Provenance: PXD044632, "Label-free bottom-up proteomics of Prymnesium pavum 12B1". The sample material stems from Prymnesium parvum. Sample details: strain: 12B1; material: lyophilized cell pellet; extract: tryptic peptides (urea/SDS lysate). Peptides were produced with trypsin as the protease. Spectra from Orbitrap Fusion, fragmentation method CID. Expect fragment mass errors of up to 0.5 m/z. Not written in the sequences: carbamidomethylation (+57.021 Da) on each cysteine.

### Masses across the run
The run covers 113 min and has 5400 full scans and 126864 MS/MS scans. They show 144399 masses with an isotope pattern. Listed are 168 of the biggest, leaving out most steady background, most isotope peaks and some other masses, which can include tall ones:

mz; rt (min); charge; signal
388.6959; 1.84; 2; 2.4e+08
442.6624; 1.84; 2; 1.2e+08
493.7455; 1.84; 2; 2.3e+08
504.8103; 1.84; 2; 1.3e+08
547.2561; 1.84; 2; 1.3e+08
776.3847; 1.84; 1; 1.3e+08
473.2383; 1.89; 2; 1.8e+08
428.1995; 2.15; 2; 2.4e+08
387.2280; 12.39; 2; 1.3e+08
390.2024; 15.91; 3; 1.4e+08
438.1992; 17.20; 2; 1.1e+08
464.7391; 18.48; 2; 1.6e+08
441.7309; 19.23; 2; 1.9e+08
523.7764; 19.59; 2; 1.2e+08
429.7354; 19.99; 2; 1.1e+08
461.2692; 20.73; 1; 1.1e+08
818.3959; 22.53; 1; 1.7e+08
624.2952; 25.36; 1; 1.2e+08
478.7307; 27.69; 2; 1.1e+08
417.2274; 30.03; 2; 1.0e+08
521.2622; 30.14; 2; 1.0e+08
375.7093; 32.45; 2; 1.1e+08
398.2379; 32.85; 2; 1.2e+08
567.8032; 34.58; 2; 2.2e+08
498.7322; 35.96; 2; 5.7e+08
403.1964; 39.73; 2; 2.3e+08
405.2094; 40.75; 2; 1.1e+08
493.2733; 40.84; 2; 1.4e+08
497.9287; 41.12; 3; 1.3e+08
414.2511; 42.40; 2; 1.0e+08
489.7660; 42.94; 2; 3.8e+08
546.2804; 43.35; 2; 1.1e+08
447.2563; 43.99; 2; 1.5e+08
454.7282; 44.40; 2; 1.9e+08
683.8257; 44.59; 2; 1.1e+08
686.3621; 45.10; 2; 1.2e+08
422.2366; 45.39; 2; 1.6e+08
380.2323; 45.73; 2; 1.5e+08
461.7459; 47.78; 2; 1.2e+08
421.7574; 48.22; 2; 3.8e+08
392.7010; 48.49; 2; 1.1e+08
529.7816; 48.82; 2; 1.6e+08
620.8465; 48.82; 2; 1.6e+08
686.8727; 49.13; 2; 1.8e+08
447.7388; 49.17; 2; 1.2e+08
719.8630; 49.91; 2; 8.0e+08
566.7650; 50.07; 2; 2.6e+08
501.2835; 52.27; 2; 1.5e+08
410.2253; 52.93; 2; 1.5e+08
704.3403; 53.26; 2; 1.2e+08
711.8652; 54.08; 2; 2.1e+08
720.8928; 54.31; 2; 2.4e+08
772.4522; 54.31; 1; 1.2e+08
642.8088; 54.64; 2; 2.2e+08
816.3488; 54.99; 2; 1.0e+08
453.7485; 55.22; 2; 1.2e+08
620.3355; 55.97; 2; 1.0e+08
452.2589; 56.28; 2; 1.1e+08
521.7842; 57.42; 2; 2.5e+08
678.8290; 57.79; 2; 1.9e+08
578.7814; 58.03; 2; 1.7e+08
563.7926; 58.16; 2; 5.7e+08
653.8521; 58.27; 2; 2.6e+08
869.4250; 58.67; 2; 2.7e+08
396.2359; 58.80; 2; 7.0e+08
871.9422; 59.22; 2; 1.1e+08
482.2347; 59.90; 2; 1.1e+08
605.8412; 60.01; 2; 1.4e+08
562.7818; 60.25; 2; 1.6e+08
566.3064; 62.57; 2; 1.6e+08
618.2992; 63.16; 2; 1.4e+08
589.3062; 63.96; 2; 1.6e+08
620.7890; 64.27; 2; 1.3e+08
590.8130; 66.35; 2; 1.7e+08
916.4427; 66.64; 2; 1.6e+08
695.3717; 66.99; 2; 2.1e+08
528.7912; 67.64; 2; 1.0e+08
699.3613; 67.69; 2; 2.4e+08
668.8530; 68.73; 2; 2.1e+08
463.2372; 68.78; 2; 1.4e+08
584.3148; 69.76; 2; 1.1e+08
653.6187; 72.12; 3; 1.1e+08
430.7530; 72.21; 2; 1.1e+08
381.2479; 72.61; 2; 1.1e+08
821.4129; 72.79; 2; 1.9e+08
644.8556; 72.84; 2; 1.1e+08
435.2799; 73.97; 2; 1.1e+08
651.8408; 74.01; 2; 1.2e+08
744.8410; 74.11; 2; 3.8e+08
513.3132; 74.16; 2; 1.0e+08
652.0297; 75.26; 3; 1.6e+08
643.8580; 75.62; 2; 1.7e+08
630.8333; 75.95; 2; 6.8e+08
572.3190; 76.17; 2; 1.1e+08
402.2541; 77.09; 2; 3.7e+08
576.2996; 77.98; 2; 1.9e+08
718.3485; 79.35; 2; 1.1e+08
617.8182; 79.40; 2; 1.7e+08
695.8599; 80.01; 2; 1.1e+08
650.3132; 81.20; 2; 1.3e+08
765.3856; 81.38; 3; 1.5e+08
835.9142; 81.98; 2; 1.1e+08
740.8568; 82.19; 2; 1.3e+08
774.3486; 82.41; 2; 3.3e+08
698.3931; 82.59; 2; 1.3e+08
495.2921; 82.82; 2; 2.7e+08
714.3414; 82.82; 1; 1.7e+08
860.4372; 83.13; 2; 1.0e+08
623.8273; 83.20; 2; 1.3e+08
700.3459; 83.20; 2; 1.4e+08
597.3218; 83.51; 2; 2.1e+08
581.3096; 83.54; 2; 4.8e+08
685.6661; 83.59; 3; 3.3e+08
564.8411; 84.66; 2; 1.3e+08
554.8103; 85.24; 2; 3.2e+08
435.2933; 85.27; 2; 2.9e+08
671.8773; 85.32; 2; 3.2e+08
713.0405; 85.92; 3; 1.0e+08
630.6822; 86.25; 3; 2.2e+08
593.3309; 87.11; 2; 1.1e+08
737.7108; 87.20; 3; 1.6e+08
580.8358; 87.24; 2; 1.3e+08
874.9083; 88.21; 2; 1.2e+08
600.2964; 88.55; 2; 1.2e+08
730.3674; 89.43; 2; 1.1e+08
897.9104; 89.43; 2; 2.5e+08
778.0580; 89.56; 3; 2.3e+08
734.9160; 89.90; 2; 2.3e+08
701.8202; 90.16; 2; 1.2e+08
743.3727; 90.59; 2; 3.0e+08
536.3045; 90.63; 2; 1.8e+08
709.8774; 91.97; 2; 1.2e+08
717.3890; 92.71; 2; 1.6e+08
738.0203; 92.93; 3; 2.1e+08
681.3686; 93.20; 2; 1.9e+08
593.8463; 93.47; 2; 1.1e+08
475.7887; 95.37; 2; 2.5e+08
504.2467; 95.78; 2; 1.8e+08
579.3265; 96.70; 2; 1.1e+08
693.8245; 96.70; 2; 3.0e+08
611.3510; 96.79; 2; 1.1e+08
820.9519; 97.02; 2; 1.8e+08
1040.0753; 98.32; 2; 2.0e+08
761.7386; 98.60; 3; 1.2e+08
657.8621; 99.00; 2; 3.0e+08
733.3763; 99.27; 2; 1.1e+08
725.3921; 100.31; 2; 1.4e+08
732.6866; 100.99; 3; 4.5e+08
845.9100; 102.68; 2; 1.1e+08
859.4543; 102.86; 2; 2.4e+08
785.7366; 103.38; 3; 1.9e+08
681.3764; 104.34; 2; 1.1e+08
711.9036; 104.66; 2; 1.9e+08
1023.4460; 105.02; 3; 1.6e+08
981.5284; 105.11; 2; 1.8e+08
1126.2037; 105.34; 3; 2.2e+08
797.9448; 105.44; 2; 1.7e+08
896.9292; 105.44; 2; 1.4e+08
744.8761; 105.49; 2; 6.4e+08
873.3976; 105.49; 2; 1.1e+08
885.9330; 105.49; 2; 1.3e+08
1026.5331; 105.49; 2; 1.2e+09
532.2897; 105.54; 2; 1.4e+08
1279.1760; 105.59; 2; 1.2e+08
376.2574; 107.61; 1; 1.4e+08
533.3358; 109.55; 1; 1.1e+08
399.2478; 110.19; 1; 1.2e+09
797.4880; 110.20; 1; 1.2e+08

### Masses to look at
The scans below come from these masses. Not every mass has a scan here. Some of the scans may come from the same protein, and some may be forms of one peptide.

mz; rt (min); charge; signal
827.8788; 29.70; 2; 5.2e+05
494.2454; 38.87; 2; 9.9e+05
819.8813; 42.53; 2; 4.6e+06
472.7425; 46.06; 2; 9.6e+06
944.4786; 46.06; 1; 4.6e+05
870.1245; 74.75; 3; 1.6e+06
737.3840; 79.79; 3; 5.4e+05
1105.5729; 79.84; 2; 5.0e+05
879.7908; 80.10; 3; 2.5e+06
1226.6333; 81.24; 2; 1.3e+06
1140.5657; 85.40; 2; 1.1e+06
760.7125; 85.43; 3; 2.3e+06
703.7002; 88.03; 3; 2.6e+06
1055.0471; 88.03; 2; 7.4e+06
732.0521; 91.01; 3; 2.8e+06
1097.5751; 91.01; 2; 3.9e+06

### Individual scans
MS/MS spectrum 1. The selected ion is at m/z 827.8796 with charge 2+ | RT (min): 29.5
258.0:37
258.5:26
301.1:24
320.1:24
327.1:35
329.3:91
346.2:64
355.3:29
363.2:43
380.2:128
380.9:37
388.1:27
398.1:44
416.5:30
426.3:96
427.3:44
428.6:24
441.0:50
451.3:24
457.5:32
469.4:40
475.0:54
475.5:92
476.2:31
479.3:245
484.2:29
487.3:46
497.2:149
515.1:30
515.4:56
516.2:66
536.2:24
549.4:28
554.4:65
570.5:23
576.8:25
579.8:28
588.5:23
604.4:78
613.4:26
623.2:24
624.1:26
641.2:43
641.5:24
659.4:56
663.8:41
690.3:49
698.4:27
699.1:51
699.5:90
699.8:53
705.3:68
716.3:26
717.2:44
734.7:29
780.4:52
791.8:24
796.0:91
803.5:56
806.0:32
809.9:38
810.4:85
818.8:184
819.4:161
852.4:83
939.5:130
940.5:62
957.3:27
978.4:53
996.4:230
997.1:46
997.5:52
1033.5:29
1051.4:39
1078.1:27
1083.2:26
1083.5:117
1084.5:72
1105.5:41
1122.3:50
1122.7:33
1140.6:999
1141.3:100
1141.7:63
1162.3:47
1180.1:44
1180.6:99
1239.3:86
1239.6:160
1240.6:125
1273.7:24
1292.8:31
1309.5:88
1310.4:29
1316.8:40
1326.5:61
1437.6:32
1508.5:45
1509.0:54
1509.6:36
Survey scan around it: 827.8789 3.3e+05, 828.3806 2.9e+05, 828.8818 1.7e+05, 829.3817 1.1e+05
Ion assignments: 346.2: y3 +QAK; 475.5: y4 +E; 604.4: y5 +E; 705.3: y6 +T; 852.4: y7 +M[+15.9949]; 939.5: y8 +S; 996.4: y9 +G; 1083.5: y10 +S; 1140.6: y11 +G; 1239.6: y12 +V; 699.5: y14++ +AS; 329.3: b4; 515.4: b6 +SV; 659.4: b8 +GS; 716.3: b9 +G; 803.5: b10 +S; 1180.6: b13 +M[+15.9949]TE; 1309.5: b14 +E; 1437.6: b15 +Q; 978.4: y9-H2O; 497.2: b6-H2O; 554.4: b7-H2O; 698.4: b9-H2O; 1033.5: b12-H2O; 487.3: a6; 818.8: p-H2O++; 940.5: y8 iso1; 1084.5: y10 iso1; 1240.6: y12 iso1; 1310.4: b14 iso1
Sequences that fit:
1. SVAASVGSGSM[+15.9949]TEEQAK, probability 0.99

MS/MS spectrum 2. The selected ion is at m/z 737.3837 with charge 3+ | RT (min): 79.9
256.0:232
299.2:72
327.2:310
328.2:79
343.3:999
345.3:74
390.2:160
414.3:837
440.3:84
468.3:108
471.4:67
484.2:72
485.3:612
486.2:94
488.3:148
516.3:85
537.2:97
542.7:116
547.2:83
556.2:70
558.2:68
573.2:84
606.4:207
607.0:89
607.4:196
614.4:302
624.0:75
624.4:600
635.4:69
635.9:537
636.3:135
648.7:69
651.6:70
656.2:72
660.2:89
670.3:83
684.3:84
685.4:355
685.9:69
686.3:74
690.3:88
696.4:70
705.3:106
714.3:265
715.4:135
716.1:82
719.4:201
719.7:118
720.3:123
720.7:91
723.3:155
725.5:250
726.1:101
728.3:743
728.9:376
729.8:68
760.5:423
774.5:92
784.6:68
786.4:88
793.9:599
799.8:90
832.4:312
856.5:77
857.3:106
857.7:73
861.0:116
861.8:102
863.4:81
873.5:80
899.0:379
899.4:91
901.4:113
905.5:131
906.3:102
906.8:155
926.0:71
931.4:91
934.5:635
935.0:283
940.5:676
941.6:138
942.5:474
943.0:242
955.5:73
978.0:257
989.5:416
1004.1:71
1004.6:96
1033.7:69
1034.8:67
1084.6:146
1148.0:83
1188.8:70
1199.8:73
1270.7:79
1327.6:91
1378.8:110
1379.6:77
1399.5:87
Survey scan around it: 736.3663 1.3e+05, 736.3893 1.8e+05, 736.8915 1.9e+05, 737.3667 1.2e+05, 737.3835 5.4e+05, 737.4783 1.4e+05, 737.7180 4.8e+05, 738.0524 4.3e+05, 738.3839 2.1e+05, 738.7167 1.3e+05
Ion assignments: 343.3: y3 +PAR; 414.3: y4 +A; 485.3: y5 +A; 614.4: y6 +E; 685.4: y7 +A; 832.4: y8 +M[+15.9949]; 931.4: y9 +V; 1270.7: y12 +PEL; 635.9: y12++; 793.9: y15++ +TSQ; 942.5: y18++ +PTV; 978.0: y19++ +A; 256.0: b3 +GVV; 327.2: b4 +A; 624.4: b7 +PTV; 725.5: b8 +T; 940.5: b10 +SQ; 1378.8: b14; 863.4: b17++ +M[+15.9949]AE; 899.0: b18++ +A; 934.5: b19++ +A; 468.3: y5-NH3; 606.4: b7-H2O; 299.2: a4; 486.2: y5 iso1; 941.6: b10 iso1; 1379.6: b14 iso1
Sequences that fit:
1. GVVAPTVTSQPELVM[+15.9949]AEAAPAR, probability 0.99

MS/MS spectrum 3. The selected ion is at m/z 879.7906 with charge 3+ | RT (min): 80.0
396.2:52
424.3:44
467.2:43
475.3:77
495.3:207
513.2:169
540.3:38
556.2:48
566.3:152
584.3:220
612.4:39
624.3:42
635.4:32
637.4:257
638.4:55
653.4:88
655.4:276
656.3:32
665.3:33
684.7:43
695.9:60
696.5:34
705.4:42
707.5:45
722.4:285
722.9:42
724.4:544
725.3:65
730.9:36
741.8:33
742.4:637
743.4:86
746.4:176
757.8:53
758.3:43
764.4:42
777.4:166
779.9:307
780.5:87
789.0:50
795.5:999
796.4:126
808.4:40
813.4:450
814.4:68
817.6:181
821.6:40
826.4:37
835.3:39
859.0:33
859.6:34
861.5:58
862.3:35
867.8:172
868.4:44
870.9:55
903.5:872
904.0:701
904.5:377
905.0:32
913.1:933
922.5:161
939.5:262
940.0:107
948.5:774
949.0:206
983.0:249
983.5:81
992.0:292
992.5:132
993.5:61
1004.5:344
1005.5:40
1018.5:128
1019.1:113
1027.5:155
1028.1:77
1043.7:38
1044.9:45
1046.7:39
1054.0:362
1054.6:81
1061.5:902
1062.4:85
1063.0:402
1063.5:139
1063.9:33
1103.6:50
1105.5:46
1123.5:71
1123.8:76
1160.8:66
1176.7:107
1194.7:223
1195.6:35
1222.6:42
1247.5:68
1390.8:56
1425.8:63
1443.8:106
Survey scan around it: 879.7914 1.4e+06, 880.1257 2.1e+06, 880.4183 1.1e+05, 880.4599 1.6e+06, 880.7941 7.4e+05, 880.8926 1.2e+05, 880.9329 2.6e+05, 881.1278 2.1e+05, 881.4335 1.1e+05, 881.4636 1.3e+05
Ion assignments: 475.3: y4; 705.4: y6 +TE; 903.5: y8 +PT; 1004.5: y9 +T; 1061.5: y10 +G; 1247.5: y12 +SV; 624.3: y12++; 1443.8: y14 +PV; 722.4: y14++; 757.8: y15++ +A; 913.1: y19++; 948.5: y20++ +A; 992.0: y21++ +S; 1027.5: y22++ +A; 1063.0: y23++ +A; 513.2: b6; 584.3: b7 +A; 655.4: b8 +A; 742.4: b9 +S; 813.4: b10 +A; 1194.7: b15; 1390.8: b17 +PV; 695.9: b17++; 789.0: b19++ +SV; 817.6: b20++ +G; 867.8: b21++ +T; 1425.8: y14-H2O; 904.0: y19-H2O++; 939.5: y20-H2O++; 983.0: y21-H2O++; 1018.5: y22-H2O++; 396.2: b5-H2O; 495.3: b6-H2O; 566.3: b7-H2O; 724.4: b9-H2O; 795.5: b10-H2O; 779.9: b19-H2O++; 637.4: b8-H2O or b16-H2O++; 656.3: b8 iso1; 725.3: b9-H2O iso1; 743.4: b9 iso1; 796.4: b10-H2O iso1; 814.4: b10 iso1; 1005.5: y9 iso1; 1062.4: y10 iso1; 1195.6: b15 iso1
Sequences that fit:
1. GVVASVAASAPAAAAPVSVGTPTTEEQAK, probability 0.99

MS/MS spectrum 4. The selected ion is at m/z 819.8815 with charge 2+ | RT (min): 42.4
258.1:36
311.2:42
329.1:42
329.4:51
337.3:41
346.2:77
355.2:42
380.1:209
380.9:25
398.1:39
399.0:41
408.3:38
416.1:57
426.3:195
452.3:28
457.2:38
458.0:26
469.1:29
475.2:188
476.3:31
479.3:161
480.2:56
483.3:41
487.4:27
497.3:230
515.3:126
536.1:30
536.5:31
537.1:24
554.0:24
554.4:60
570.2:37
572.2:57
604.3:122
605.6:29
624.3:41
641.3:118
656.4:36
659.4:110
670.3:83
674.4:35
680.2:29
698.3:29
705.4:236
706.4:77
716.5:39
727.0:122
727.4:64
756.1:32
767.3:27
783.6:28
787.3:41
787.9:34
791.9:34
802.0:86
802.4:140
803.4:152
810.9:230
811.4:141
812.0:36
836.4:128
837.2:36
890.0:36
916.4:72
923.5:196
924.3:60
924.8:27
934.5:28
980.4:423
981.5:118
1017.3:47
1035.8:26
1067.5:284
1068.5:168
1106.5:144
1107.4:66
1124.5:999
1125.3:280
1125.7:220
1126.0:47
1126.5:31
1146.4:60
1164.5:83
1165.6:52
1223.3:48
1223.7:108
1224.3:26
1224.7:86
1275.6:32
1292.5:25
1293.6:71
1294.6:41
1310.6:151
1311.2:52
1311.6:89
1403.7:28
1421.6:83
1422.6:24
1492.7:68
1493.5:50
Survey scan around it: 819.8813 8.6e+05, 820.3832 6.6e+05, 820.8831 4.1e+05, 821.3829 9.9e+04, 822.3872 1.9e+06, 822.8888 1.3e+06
Compared with scan 1, the neutral mass is about 16.00 Da lighter. Shared peaks include scan 1's b6, b8, b9, b10, y3, y4, y5 and y6. Moved by the same mass: scan 1's b13 to 1164.5, b15 to 1421.6, y7 to 836.4, y8 to 923.5, y9 to 980.4.
Ion assignments: 346.2: y3 +QAK; 475.2: y4 +E; 604.3: y5 +E; 705.4: y6 +T; 836.4: y7 +M; 923.5: y8 +S; 980.4: y9 +G; 1067.5: y10 +S; 1124.5: y11 +G; 1223.7: y12 +V; 1310.6: y13 +S; 727.0: y15++ +AA; 258.1: b3 +SVA; 416.1: b5 +AS; 515.3: b6 +V; 659.4: b8 +GS; 716.5: b9 +G; 803.4: b10 +S; 934.5: b11 +M; 1164.5: b13 +TE; 1421.6: b15 +EQ; 1492.7: b16 +A; 457.2: y4-H2O; 1106.5: y11-H2O; 1292.5: y13-H2O; 311.2: b4-H2O; 497.3: b6-H2O; 554.4: b7-H2O; 641.3: b8-H2O; 698.3: b9-H2O; 916.4: b11-H2O; 1275.6: b14-H2O; 1403.7: b15-H2O; 810.9: p-H2O++; 476.3: y4 iso1; 706.4: y6 iso1; 924.3: y8 iso1; 981.5: y9 iso1; 1068.5: y10 iso1; 1165.6: b13 iso1; 1422.6: b15 iso1; 1493.5: b16 iso1
Sequences that fit:
1. SVAASVGSGSMTEEQAK, probability 0.99

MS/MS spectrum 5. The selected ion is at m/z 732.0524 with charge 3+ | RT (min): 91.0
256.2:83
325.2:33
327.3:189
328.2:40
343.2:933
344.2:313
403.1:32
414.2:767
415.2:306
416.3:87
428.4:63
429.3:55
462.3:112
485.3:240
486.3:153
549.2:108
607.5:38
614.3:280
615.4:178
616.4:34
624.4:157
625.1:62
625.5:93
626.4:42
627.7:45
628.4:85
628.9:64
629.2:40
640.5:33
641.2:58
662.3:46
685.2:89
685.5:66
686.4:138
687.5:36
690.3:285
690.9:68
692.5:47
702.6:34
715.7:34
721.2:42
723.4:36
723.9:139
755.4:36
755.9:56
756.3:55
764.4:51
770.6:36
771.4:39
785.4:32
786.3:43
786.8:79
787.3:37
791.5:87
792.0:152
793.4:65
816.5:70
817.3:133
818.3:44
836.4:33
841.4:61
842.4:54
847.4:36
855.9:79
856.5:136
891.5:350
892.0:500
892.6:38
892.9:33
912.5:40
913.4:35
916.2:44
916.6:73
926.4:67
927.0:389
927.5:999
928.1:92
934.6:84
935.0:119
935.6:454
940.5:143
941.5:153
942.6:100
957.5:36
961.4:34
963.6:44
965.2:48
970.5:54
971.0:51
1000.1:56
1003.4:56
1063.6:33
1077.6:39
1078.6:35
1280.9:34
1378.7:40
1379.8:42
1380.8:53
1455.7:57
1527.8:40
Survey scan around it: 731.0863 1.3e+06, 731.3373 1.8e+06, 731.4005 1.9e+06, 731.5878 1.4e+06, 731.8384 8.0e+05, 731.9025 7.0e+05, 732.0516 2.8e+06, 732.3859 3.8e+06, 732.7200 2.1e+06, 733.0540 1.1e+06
Compared with scan 2, this peptide measures about 15.99 Da lighter. The peaks in common include scan 2's b4, b7, b10, y3, y4, y5, y6 and y7. Moved by the same mass: scan 2's y8 to 816.5.
Ion assignments: 343.2: y3 +PAR; 414.2: y4 +A; 485.3: y5 +A; 614.3: y6 +E; 685.5: y7 +A; 816.5: y8 +M; 935.0: y18++; 256.2: b3 +GVV; 327.3: b4 +A; 624.4: b7 +PTV; 940.5: b10 +TSQ; 640.5: b13++ +PEL; 690.3: b14++ +V; 755.4: b15++ +M; 325.2: y3-H2O
Sequences that fit:
1. GVVAPTVTSQPELVMAEAAPAR, probability 0.90

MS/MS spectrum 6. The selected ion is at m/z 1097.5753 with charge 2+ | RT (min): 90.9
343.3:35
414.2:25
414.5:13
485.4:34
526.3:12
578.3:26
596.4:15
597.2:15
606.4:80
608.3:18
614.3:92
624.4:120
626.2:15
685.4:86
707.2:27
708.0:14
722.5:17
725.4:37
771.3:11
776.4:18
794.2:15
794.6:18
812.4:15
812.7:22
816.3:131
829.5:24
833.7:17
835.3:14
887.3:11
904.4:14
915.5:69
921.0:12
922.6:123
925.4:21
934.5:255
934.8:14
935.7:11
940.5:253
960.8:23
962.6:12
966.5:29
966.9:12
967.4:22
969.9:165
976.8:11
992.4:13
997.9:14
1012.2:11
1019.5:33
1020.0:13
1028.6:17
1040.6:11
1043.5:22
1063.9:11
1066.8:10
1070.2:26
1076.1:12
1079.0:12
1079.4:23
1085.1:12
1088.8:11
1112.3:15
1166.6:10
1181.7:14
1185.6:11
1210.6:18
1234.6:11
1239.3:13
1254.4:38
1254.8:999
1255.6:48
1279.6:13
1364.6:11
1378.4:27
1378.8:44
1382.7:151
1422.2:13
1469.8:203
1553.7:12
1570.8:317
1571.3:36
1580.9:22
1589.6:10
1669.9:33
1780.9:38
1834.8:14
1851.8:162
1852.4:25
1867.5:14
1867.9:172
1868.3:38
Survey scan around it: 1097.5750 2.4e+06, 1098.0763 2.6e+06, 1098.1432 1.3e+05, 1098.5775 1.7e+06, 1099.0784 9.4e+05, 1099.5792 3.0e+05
Same neutral mass as scan 5, at another charge and at about the same time. Recurring here: scan 5's b10, y3, y4, y5, y6, y7, y8 and y18++.
Ion assignments: 343.3: y3 +PAR; 414.2: y4 +A; 485.4: y5 +A; 614.3: y6 +E; 685.4: y7 +A; 816.3: y8 +M; 915.5: y9 +V; 1028.6: y10 +L; 1254.8: y12 +PE; 1382.7: y13 +Q; 1469.8: y14 +S; 1570.8: y15 +T; 1669.9: y16 +V; 1867.9: y18 +PT; 934.5: y18++; 969.9: y19++ +A; 624.4: b7; 725.4: b8 +T; 940.5: b10 +SQ; 1378.8: b14; 1580.9: b16 +MA; 1780.9: b18 +EA; 1851.8: b19 +A; 606.4: b7-H2O; 922.6: b10-H2O; 1255.6: y12 iso1
Sequences that fit:
1. GVVAPTVTSQPELVMAEAAPAR, probability 0.99

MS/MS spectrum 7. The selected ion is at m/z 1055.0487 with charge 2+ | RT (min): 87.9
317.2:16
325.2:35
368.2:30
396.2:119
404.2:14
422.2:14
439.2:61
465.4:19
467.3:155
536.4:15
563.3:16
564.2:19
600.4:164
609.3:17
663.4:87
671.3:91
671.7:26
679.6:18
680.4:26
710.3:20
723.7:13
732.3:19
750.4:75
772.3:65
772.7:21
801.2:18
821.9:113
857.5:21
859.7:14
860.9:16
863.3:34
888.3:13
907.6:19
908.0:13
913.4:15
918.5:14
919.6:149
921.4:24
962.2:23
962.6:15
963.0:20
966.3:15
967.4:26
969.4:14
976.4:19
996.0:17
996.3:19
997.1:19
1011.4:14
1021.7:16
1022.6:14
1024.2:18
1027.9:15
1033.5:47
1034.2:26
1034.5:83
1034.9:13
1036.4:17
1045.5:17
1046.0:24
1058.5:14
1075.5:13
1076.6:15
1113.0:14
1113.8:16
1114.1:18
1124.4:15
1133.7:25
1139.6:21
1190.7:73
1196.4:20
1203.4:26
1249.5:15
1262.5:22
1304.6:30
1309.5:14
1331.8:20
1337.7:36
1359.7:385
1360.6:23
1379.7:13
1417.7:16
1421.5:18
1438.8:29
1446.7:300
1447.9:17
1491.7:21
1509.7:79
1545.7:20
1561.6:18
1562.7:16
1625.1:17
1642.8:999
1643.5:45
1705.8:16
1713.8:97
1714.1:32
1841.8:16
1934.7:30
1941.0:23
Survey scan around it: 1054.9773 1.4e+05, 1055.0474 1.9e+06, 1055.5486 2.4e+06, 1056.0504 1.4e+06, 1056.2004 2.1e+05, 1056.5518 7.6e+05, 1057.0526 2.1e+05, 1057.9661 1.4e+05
Ion assignments: 600.4: y6; 671.3: y7 +A; 919.6: y9 +FT; 1034.5: y10 +D; 1133.7: y11 +V; 1262.5: y12 +E; 1359.7: y13 +P; 680.4: y13++; 1446.7: y14 +S; 1545.7: y15 +V; 1642.8: y16 +P; 821.9: y16++; 1713.8: y17 +A; 857.5: y17++; 1941.0: y20 +VGA; 325.2: b4; 396.2: b5 +A; 467.3: b6 +A; 663.4: b8 +PV; 750.4: b9 +S; 1190.7: b13; 1337.7: b14 +F; 1438.8: b15 +T; 1509.7: b16 +A; 962.2: y20-H2O++; 1491.7: b16-H2O; 368.2: a5; 439.2: a6; 1046.0: p-H2O++; 1360.6: y13 iso1
Sequences that fit:
1. APVGAAPVSPEVDFTAPVSAAR, probability 0.99

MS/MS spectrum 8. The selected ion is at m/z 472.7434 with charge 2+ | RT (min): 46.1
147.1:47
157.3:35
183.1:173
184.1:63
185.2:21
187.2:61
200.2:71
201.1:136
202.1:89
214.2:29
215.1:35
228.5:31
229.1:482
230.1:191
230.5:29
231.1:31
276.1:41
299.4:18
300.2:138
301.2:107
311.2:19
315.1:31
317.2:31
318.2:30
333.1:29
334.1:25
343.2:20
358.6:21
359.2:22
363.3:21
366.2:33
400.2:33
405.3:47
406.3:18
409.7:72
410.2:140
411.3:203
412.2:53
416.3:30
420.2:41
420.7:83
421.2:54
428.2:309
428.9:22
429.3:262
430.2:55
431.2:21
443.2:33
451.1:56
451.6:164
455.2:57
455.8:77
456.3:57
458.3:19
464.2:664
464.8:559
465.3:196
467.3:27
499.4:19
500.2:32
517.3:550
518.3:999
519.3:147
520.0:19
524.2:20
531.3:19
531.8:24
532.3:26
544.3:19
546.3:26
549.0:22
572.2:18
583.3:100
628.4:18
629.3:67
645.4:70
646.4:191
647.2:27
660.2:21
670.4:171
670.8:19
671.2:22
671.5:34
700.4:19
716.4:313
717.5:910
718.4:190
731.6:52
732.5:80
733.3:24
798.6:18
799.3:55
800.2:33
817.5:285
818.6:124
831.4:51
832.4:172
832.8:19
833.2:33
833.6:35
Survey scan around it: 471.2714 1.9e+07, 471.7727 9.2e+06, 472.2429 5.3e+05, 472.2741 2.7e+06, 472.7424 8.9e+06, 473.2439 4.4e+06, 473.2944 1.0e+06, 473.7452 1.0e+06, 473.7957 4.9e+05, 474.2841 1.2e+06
Ion assignments: 147.1: y1 +K; 420.2: y3 +SW; 517.3: y4 +P; 645.4: y5 +Q; 716.4: y6 +A; 831.4: y7 +D; 229.1: b2 +LD; 300.2: b3 +A; 428.2: b4 +Q; 410.2: b4-H2O; 411.3: b4-NH3; 201.1: a2; 464.2: p-H2O++; 412.2: b4-NH3 iso1
Sequences that fit:
1. LDAQPSWK, probability 0.99

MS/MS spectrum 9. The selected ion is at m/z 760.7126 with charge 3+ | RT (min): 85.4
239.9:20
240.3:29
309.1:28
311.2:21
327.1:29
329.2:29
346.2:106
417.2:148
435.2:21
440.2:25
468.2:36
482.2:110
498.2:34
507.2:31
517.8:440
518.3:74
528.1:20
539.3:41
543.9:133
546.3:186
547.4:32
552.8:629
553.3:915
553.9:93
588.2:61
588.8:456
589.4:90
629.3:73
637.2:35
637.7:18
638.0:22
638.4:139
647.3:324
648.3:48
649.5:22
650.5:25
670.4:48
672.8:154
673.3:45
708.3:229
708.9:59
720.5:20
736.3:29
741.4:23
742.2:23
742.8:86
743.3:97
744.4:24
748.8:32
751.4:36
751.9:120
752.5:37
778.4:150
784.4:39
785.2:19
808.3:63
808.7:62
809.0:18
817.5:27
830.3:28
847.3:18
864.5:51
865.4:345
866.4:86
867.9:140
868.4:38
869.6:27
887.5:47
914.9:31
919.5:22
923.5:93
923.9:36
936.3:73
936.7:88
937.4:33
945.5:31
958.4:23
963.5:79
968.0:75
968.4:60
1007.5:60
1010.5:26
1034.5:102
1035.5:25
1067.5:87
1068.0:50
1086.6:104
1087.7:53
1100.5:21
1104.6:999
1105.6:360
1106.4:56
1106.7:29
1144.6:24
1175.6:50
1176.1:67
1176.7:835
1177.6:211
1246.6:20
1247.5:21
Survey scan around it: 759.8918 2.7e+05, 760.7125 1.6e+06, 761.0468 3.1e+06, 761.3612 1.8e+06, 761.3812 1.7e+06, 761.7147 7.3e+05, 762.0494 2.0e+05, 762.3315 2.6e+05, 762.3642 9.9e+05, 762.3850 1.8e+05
Ion assignments: 346.2: y3 +QAK; 417.2: y4 +A; 546.3: y5 +E; 647.3: y6 +T; 778.4: y7 +M; 865.4: y8 +S; 936.7: y9 +A; 1007.5: y10 +A; 1104.6: y11 +P; 552.8: y11++; 1175.6: y12 +A; 1246.6: y13 +A; 887.5: y18++; 240.3: b3 +APA; 507.2: b6 +PVA; 638.4: b7 +M; 864.5: b9 +PE; 963.5: b10 +V; 1034.5: b11 +A; 517.8: b11++; 553.3: b12++ +A; 1176.7: b13 +A; 672.8: b15++ +PA; 708.3: b16++ +A; 751.9: b17++ +S; 817.5: b18++ +M; 867.9: b19++ +T; 968.0: b21++ +EA; 1067.5: b23++ +QA; 329.2: y3-NH3; 919.5: y9-NH3; 1086.6: y11-H2O; 945.5: b10-H2O; 547.4: y5 iso1; 648.3: y6 iso1; 866.4: y8 iso1; 1035.5: b11 iso1; 1087.7: y11-H2O iso1; 1177.6: b13 iso1
Sequences that fit:
1. APAPVAMPEVAAAPAASMTEAQAK, probability 0.99

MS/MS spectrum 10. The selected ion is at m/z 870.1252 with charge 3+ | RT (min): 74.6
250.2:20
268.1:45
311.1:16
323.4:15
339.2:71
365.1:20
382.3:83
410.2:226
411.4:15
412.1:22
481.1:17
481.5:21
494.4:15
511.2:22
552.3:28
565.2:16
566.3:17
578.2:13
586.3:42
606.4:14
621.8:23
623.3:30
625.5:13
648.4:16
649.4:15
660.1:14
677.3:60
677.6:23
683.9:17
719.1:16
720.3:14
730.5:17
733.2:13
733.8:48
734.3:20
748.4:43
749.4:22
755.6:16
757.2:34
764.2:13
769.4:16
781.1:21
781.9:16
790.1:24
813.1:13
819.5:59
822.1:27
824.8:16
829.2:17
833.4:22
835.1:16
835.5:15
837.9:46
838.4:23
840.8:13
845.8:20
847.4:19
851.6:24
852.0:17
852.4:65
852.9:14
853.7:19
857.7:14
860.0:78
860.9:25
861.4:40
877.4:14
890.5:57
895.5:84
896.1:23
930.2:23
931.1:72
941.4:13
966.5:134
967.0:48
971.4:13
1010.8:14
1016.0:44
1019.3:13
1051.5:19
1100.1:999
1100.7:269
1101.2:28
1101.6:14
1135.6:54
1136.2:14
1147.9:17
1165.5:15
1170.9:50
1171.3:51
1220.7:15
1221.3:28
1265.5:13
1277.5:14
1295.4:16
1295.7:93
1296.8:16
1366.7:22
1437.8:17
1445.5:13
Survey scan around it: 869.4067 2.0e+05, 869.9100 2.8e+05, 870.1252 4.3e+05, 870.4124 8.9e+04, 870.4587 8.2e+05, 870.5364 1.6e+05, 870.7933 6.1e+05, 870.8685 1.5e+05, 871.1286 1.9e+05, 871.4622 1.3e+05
Ion assignments: 1366.7: y13; 860.0: y17++; 895.5: y18++ +A; 931.1: y19++ +A; 966.5: y20++ +A; 1016.0: y21++ +V; 1100.1: y23++ +PA; 1135.6: y24++ +A; 1171.3: y25++ +A; 268.1: b3 +APV; 339.2: b4 +A; 410.2: b5 +A; 748.4: b9; 819.5: b10 +A; 890.5: b11 +A; 1100.7: b13 +PI; 586.3: b14++ +A; 621.8: b15++ +A; 382.3: a5; 1295.7: y12 or b16-H2O; 411.4: b5 iso1; 749.4: b9 iso1
Sequences that fit:
1. APVAAPAVAAAPIAAAPASYSSEEAAKR, probability 0.99

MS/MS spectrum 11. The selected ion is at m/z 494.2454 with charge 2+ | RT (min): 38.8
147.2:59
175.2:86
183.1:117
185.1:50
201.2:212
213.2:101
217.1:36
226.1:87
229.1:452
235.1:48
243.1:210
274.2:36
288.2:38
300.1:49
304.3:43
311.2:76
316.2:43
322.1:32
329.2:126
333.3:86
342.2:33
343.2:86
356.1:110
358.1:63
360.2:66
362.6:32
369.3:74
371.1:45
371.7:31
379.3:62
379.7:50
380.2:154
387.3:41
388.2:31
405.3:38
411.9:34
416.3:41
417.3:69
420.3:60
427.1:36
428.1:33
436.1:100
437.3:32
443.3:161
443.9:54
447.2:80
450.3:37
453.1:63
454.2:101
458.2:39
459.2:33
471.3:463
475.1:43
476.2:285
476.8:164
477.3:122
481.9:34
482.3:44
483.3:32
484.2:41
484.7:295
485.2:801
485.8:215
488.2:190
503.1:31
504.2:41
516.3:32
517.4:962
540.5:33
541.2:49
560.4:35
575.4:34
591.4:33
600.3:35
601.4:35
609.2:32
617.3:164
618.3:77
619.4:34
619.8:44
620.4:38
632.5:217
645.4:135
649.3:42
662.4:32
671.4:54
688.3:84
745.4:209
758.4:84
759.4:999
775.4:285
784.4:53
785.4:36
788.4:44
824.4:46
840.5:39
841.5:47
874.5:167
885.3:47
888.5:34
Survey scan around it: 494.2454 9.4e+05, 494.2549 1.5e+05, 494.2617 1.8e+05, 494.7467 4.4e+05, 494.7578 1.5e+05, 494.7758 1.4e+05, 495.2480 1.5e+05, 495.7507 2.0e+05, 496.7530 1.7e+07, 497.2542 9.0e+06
Ion assignments: 147.2: y1 +K; 333.3: y2 +W; 420.3: y3 +S; 517.4: y4 +P; 645.4: y5 +Q; 759.4: y6 +N; 380.2: y6++; 874.5: y7 +D; 229.1: b2 +LD; 343.2: b3 +N; 471.3: b4 +Q; 841.5: b7 +PSW; 454.2: b4-NH3; 824.4: b7-NH3; 201.2: a2; 443.3: a4; 485.2: p-H2O++
Sequences that fit:
1. LDNQPSWK, probability 0.99

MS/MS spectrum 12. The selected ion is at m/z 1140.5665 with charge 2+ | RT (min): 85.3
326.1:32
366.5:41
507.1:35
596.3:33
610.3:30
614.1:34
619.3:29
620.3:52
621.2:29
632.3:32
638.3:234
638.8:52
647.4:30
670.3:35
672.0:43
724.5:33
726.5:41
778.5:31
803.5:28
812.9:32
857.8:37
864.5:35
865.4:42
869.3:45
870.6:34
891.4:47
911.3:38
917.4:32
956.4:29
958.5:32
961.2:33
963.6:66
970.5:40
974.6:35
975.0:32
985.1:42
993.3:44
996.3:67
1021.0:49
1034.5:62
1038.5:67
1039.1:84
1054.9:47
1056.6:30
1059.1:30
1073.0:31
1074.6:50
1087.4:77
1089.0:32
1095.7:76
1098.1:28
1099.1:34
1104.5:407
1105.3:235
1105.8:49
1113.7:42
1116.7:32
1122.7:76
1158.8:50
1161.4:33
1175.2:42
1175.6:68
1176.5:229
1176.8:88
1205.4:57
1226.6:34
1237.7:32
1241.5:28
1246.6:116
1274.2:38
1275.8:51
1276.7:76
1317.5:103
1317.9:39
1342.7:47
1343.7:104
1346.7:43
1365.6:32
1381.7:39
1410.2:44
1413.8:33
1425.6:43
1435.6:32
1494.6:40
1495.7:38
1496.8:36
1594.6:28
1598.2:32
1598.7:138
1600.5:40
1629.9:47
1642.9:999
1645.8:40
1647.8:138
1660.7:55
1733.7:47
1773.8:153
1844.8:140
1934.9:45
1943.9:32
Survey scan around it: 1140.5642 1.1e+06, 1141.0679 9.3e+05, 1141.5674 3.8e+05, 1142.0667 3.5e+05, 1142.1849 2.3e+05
Same neutral mass as scan 9, in a different charge state and at about the same time. Recurring here: that scan's b11, b13, y6, y7, y8, y11, y12 and y13.
Ion assignments: 647.4: y6; 778.5: y7 +M; 865.4: y8 +S; 1104.5: y11 +PAA; 1175.6: y12 +A; 1246.6: y13 +A; 1317.5: y14 +A; 1642.9: y17 +PEV; 1773.8: y18 +M; 1844.8: y19 +A; 1943.9: y20 +V; 1021.0: y21++ +P; 1056.6: y22++ +A; 638.3: b7; 864.5: b9 +PE; 1034.5: b11 +VA; 1176.5: b13 +AA; 1934.9: b21; 620.3: b7-H2O; 610.3: a7
Sequences that fit:
1. APAPVAMPEVAAAPAASMTEAQAK, probability 0.99

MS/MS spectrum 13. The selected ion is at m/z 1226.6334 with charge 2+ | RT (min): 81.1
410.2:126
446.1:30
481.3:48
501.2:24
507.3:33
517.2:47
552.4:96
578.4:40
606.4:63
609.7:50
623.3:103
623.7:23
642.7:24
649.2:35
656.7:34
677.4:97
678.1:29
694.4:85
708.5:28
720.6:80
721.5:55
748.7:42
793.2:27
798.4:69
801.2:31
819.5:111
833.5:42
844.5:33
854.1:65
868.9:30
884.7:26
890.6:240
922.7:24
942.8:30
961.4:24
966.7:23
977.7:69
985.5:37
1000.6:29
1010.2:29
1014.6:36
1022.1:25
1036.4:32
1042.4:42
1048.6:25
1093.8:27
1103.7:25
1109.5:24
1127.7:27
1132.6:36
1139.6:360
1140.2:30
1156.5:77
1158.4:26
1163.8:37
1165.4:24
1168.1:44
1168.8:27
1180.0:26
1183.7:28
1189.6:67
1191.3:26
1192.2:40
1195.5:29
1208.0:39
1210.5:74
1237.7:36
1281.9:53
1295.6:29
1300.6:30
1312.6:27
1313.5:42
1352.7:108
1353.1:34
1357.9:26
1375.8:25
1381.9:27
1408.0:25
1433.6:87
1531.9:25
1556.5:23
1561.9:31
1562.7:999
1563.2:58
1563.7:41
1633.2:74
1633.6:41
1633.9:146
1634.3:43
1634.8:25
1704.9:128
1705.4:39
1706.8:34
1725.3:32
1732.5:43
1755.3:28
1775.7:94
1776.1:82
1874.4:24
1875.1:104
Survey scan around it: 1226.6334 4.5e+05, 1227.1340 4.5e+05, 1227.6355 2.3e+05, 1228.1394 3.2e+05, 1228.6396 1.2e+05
Relative to scan 10, the neutral mass is about 156.10 Da lighter. The peaks in common include that scan's b5, b10 and b11.
Ion assignments: 1139.6: y11; 1352.7: y14 +AAA; 1562.7: y16 +PI; 1633.9: y17 +A; 1704.9: y18 +A; 1875.1: y20 +VA; 410.2: b5; 507.3: b6 +P; 578.4: b7 +A; 677.4: b8 +V; 819.5: b10 +AA; 890.6: b11 +A; 720.6: a9
Sequences that fit:
1. APVAAPAVAAAPIAAAPASYSSEEAAK, probability 0.98

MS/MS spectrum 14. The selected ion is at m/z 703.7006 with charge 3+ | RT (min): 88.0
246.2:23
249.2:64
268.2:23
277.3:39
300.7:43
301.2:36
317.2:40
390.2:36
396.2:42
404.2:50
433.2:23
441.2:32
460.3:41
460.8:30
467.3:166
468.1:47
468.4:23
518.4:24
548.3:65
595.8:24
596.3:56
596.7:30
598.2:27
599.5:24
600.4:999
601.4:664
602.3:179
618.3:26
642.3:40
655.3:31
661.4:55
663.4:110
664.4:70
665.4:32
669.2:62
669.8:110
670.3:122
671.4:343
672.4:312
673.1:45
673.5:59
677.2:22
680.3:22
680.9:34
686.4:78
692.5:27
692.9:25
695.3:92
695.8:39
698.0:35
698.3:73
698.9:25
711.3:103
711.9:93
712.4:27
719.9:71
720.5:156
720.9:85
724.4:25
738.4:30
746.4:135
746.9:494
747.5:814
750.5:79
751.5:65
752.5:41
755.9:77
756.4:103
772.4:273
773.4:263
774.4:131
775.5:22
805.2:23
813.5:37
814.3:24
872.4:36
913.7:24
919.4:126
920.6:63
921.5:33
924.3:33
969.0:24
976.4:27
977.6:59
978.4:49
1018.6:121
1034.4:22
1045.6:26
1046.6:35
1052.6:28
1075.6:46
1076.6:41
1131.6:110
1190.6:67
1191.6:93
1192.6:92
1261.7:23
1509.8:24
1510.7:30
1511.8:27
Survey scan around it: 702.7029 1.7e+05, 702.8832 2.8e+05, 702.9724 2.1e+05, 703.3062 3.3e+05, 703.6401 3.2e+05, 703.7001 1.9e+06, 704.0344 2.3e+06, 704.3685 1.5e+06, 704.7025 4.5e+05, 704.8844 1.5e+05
The same neutral mass as scan 7, at another charge and at about the same time. Recurring here: scan 7's b8, b9, b13, b16, y6, y7, y9 and y13++.
Ion assignments: 246.2: y2 +AR; 317.2: y3 +A; 404.2: y4 +S; 600.4: y6 +PV; 671.4: y7 +A; 772.4: y8 +T; 919.4: y9 +F; 680.3: y13++; 268.2: b3 +APV; 396.2: b5 +GA; 467.3: b6 +A; 663.4: b8 +PV; 750.5: b9 +S; 976.4: b11 +PE; 1075.6: b12 +V; 1190.6: b13 +D; 595.8: b13++; 669.8: b14++ +F; 719.9: b15++ +T; 1509.8: b16 +A; 746.9: b16-H2O++; 711.3: b15-H2O++ or b15-NH3++; 468.1: b6 iso1; 920.6: y9 iso1
Sequences that fit:
1. APVGAAPVSPEVDFTAPVSAAR, probability 0.99

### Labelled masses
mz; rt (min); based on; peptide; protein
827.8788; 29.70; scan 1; SVAASVGSGSM[+15.9949]TEEQAK; Uncharacterized protein (A0AB34IZA0)
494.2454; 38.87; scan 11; LDNQPSWK; Uncharacterized protein (A0AB34IZA0)
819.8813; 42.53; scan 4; SVAASVGSGSMTEEQAK; Uncharacterized protein (A0AB34IZA0)
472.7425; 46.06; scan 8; LDAQPSWK; Uncharacterized protein (A0AB34IZA0)
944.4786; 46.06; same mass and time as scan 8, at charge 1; LDAQPSWK; Uncharacterized protein (A0AB34IZA0)
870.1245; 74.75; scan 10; APVAAPAVAAAPIAAAPASYSSEEAAKR; Uncharacterized protein (A0AB34IZA0)
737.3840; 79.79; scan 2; GVVAPTVTSQPELVM[+15.9949]AEAAPAR; Uncharacterized protein (A0AB34IZA0)
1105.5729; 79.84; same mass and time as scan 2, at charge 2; GVVAPTVTSQPELVM[+15.9949]AEAAPAR; Uncharacterized protein (A0AB34IZA0)
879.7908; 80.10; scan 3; GVVASVAASAPAAAAPVSVGTPTTEEQAK; Uncharacterized protein (A0AB34IZA0)
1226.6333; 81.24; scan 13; APVAAPAVAAAPIAAAPASYSSEEAAK; Uncharacterized protein (A0AB34IZA0)
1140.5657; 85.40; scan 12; APAPVAMPEVAAAPAASMTEAQAK; Uncharacterized protein (A0AB34IZA0)
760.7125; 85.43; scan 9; APAPVAMPEVAAAPAASMTEAQAK; Uncharacterized protein (A0AB34IZA0)
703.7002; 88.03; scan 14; APVGAAPVSPEVDFTAPVSAAR; Uncharacterized protein (A0AB34IZA0)
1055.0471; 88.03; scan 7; APVGAAPVSPEVDFTAPVSAAR; Uncharacterized protein (A0AB34IZA0)
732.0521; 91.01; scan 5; GVVAPTVTSQPELVMAEAAPAR; Uncharacterized protein (A0AB34IZA0)
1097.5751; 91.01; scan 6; GVVAPTVTSQPELVMAEAAPAR; Uncharacterized protein (A0AB34IZA0)

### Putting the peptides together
- Scans 1, 2, 3, 4, 5, 6, 7, 8, 9, 10, 11, 12, 13 and 14: 9 peptides of Uncharacterized protein (AB1Y20_006773, A0AB34IZA0). These scans cover residues 45-52, 60-83, 90-97, 99-127, 176-197, 222-238, 257-284 and 298-319 of its 335 residues.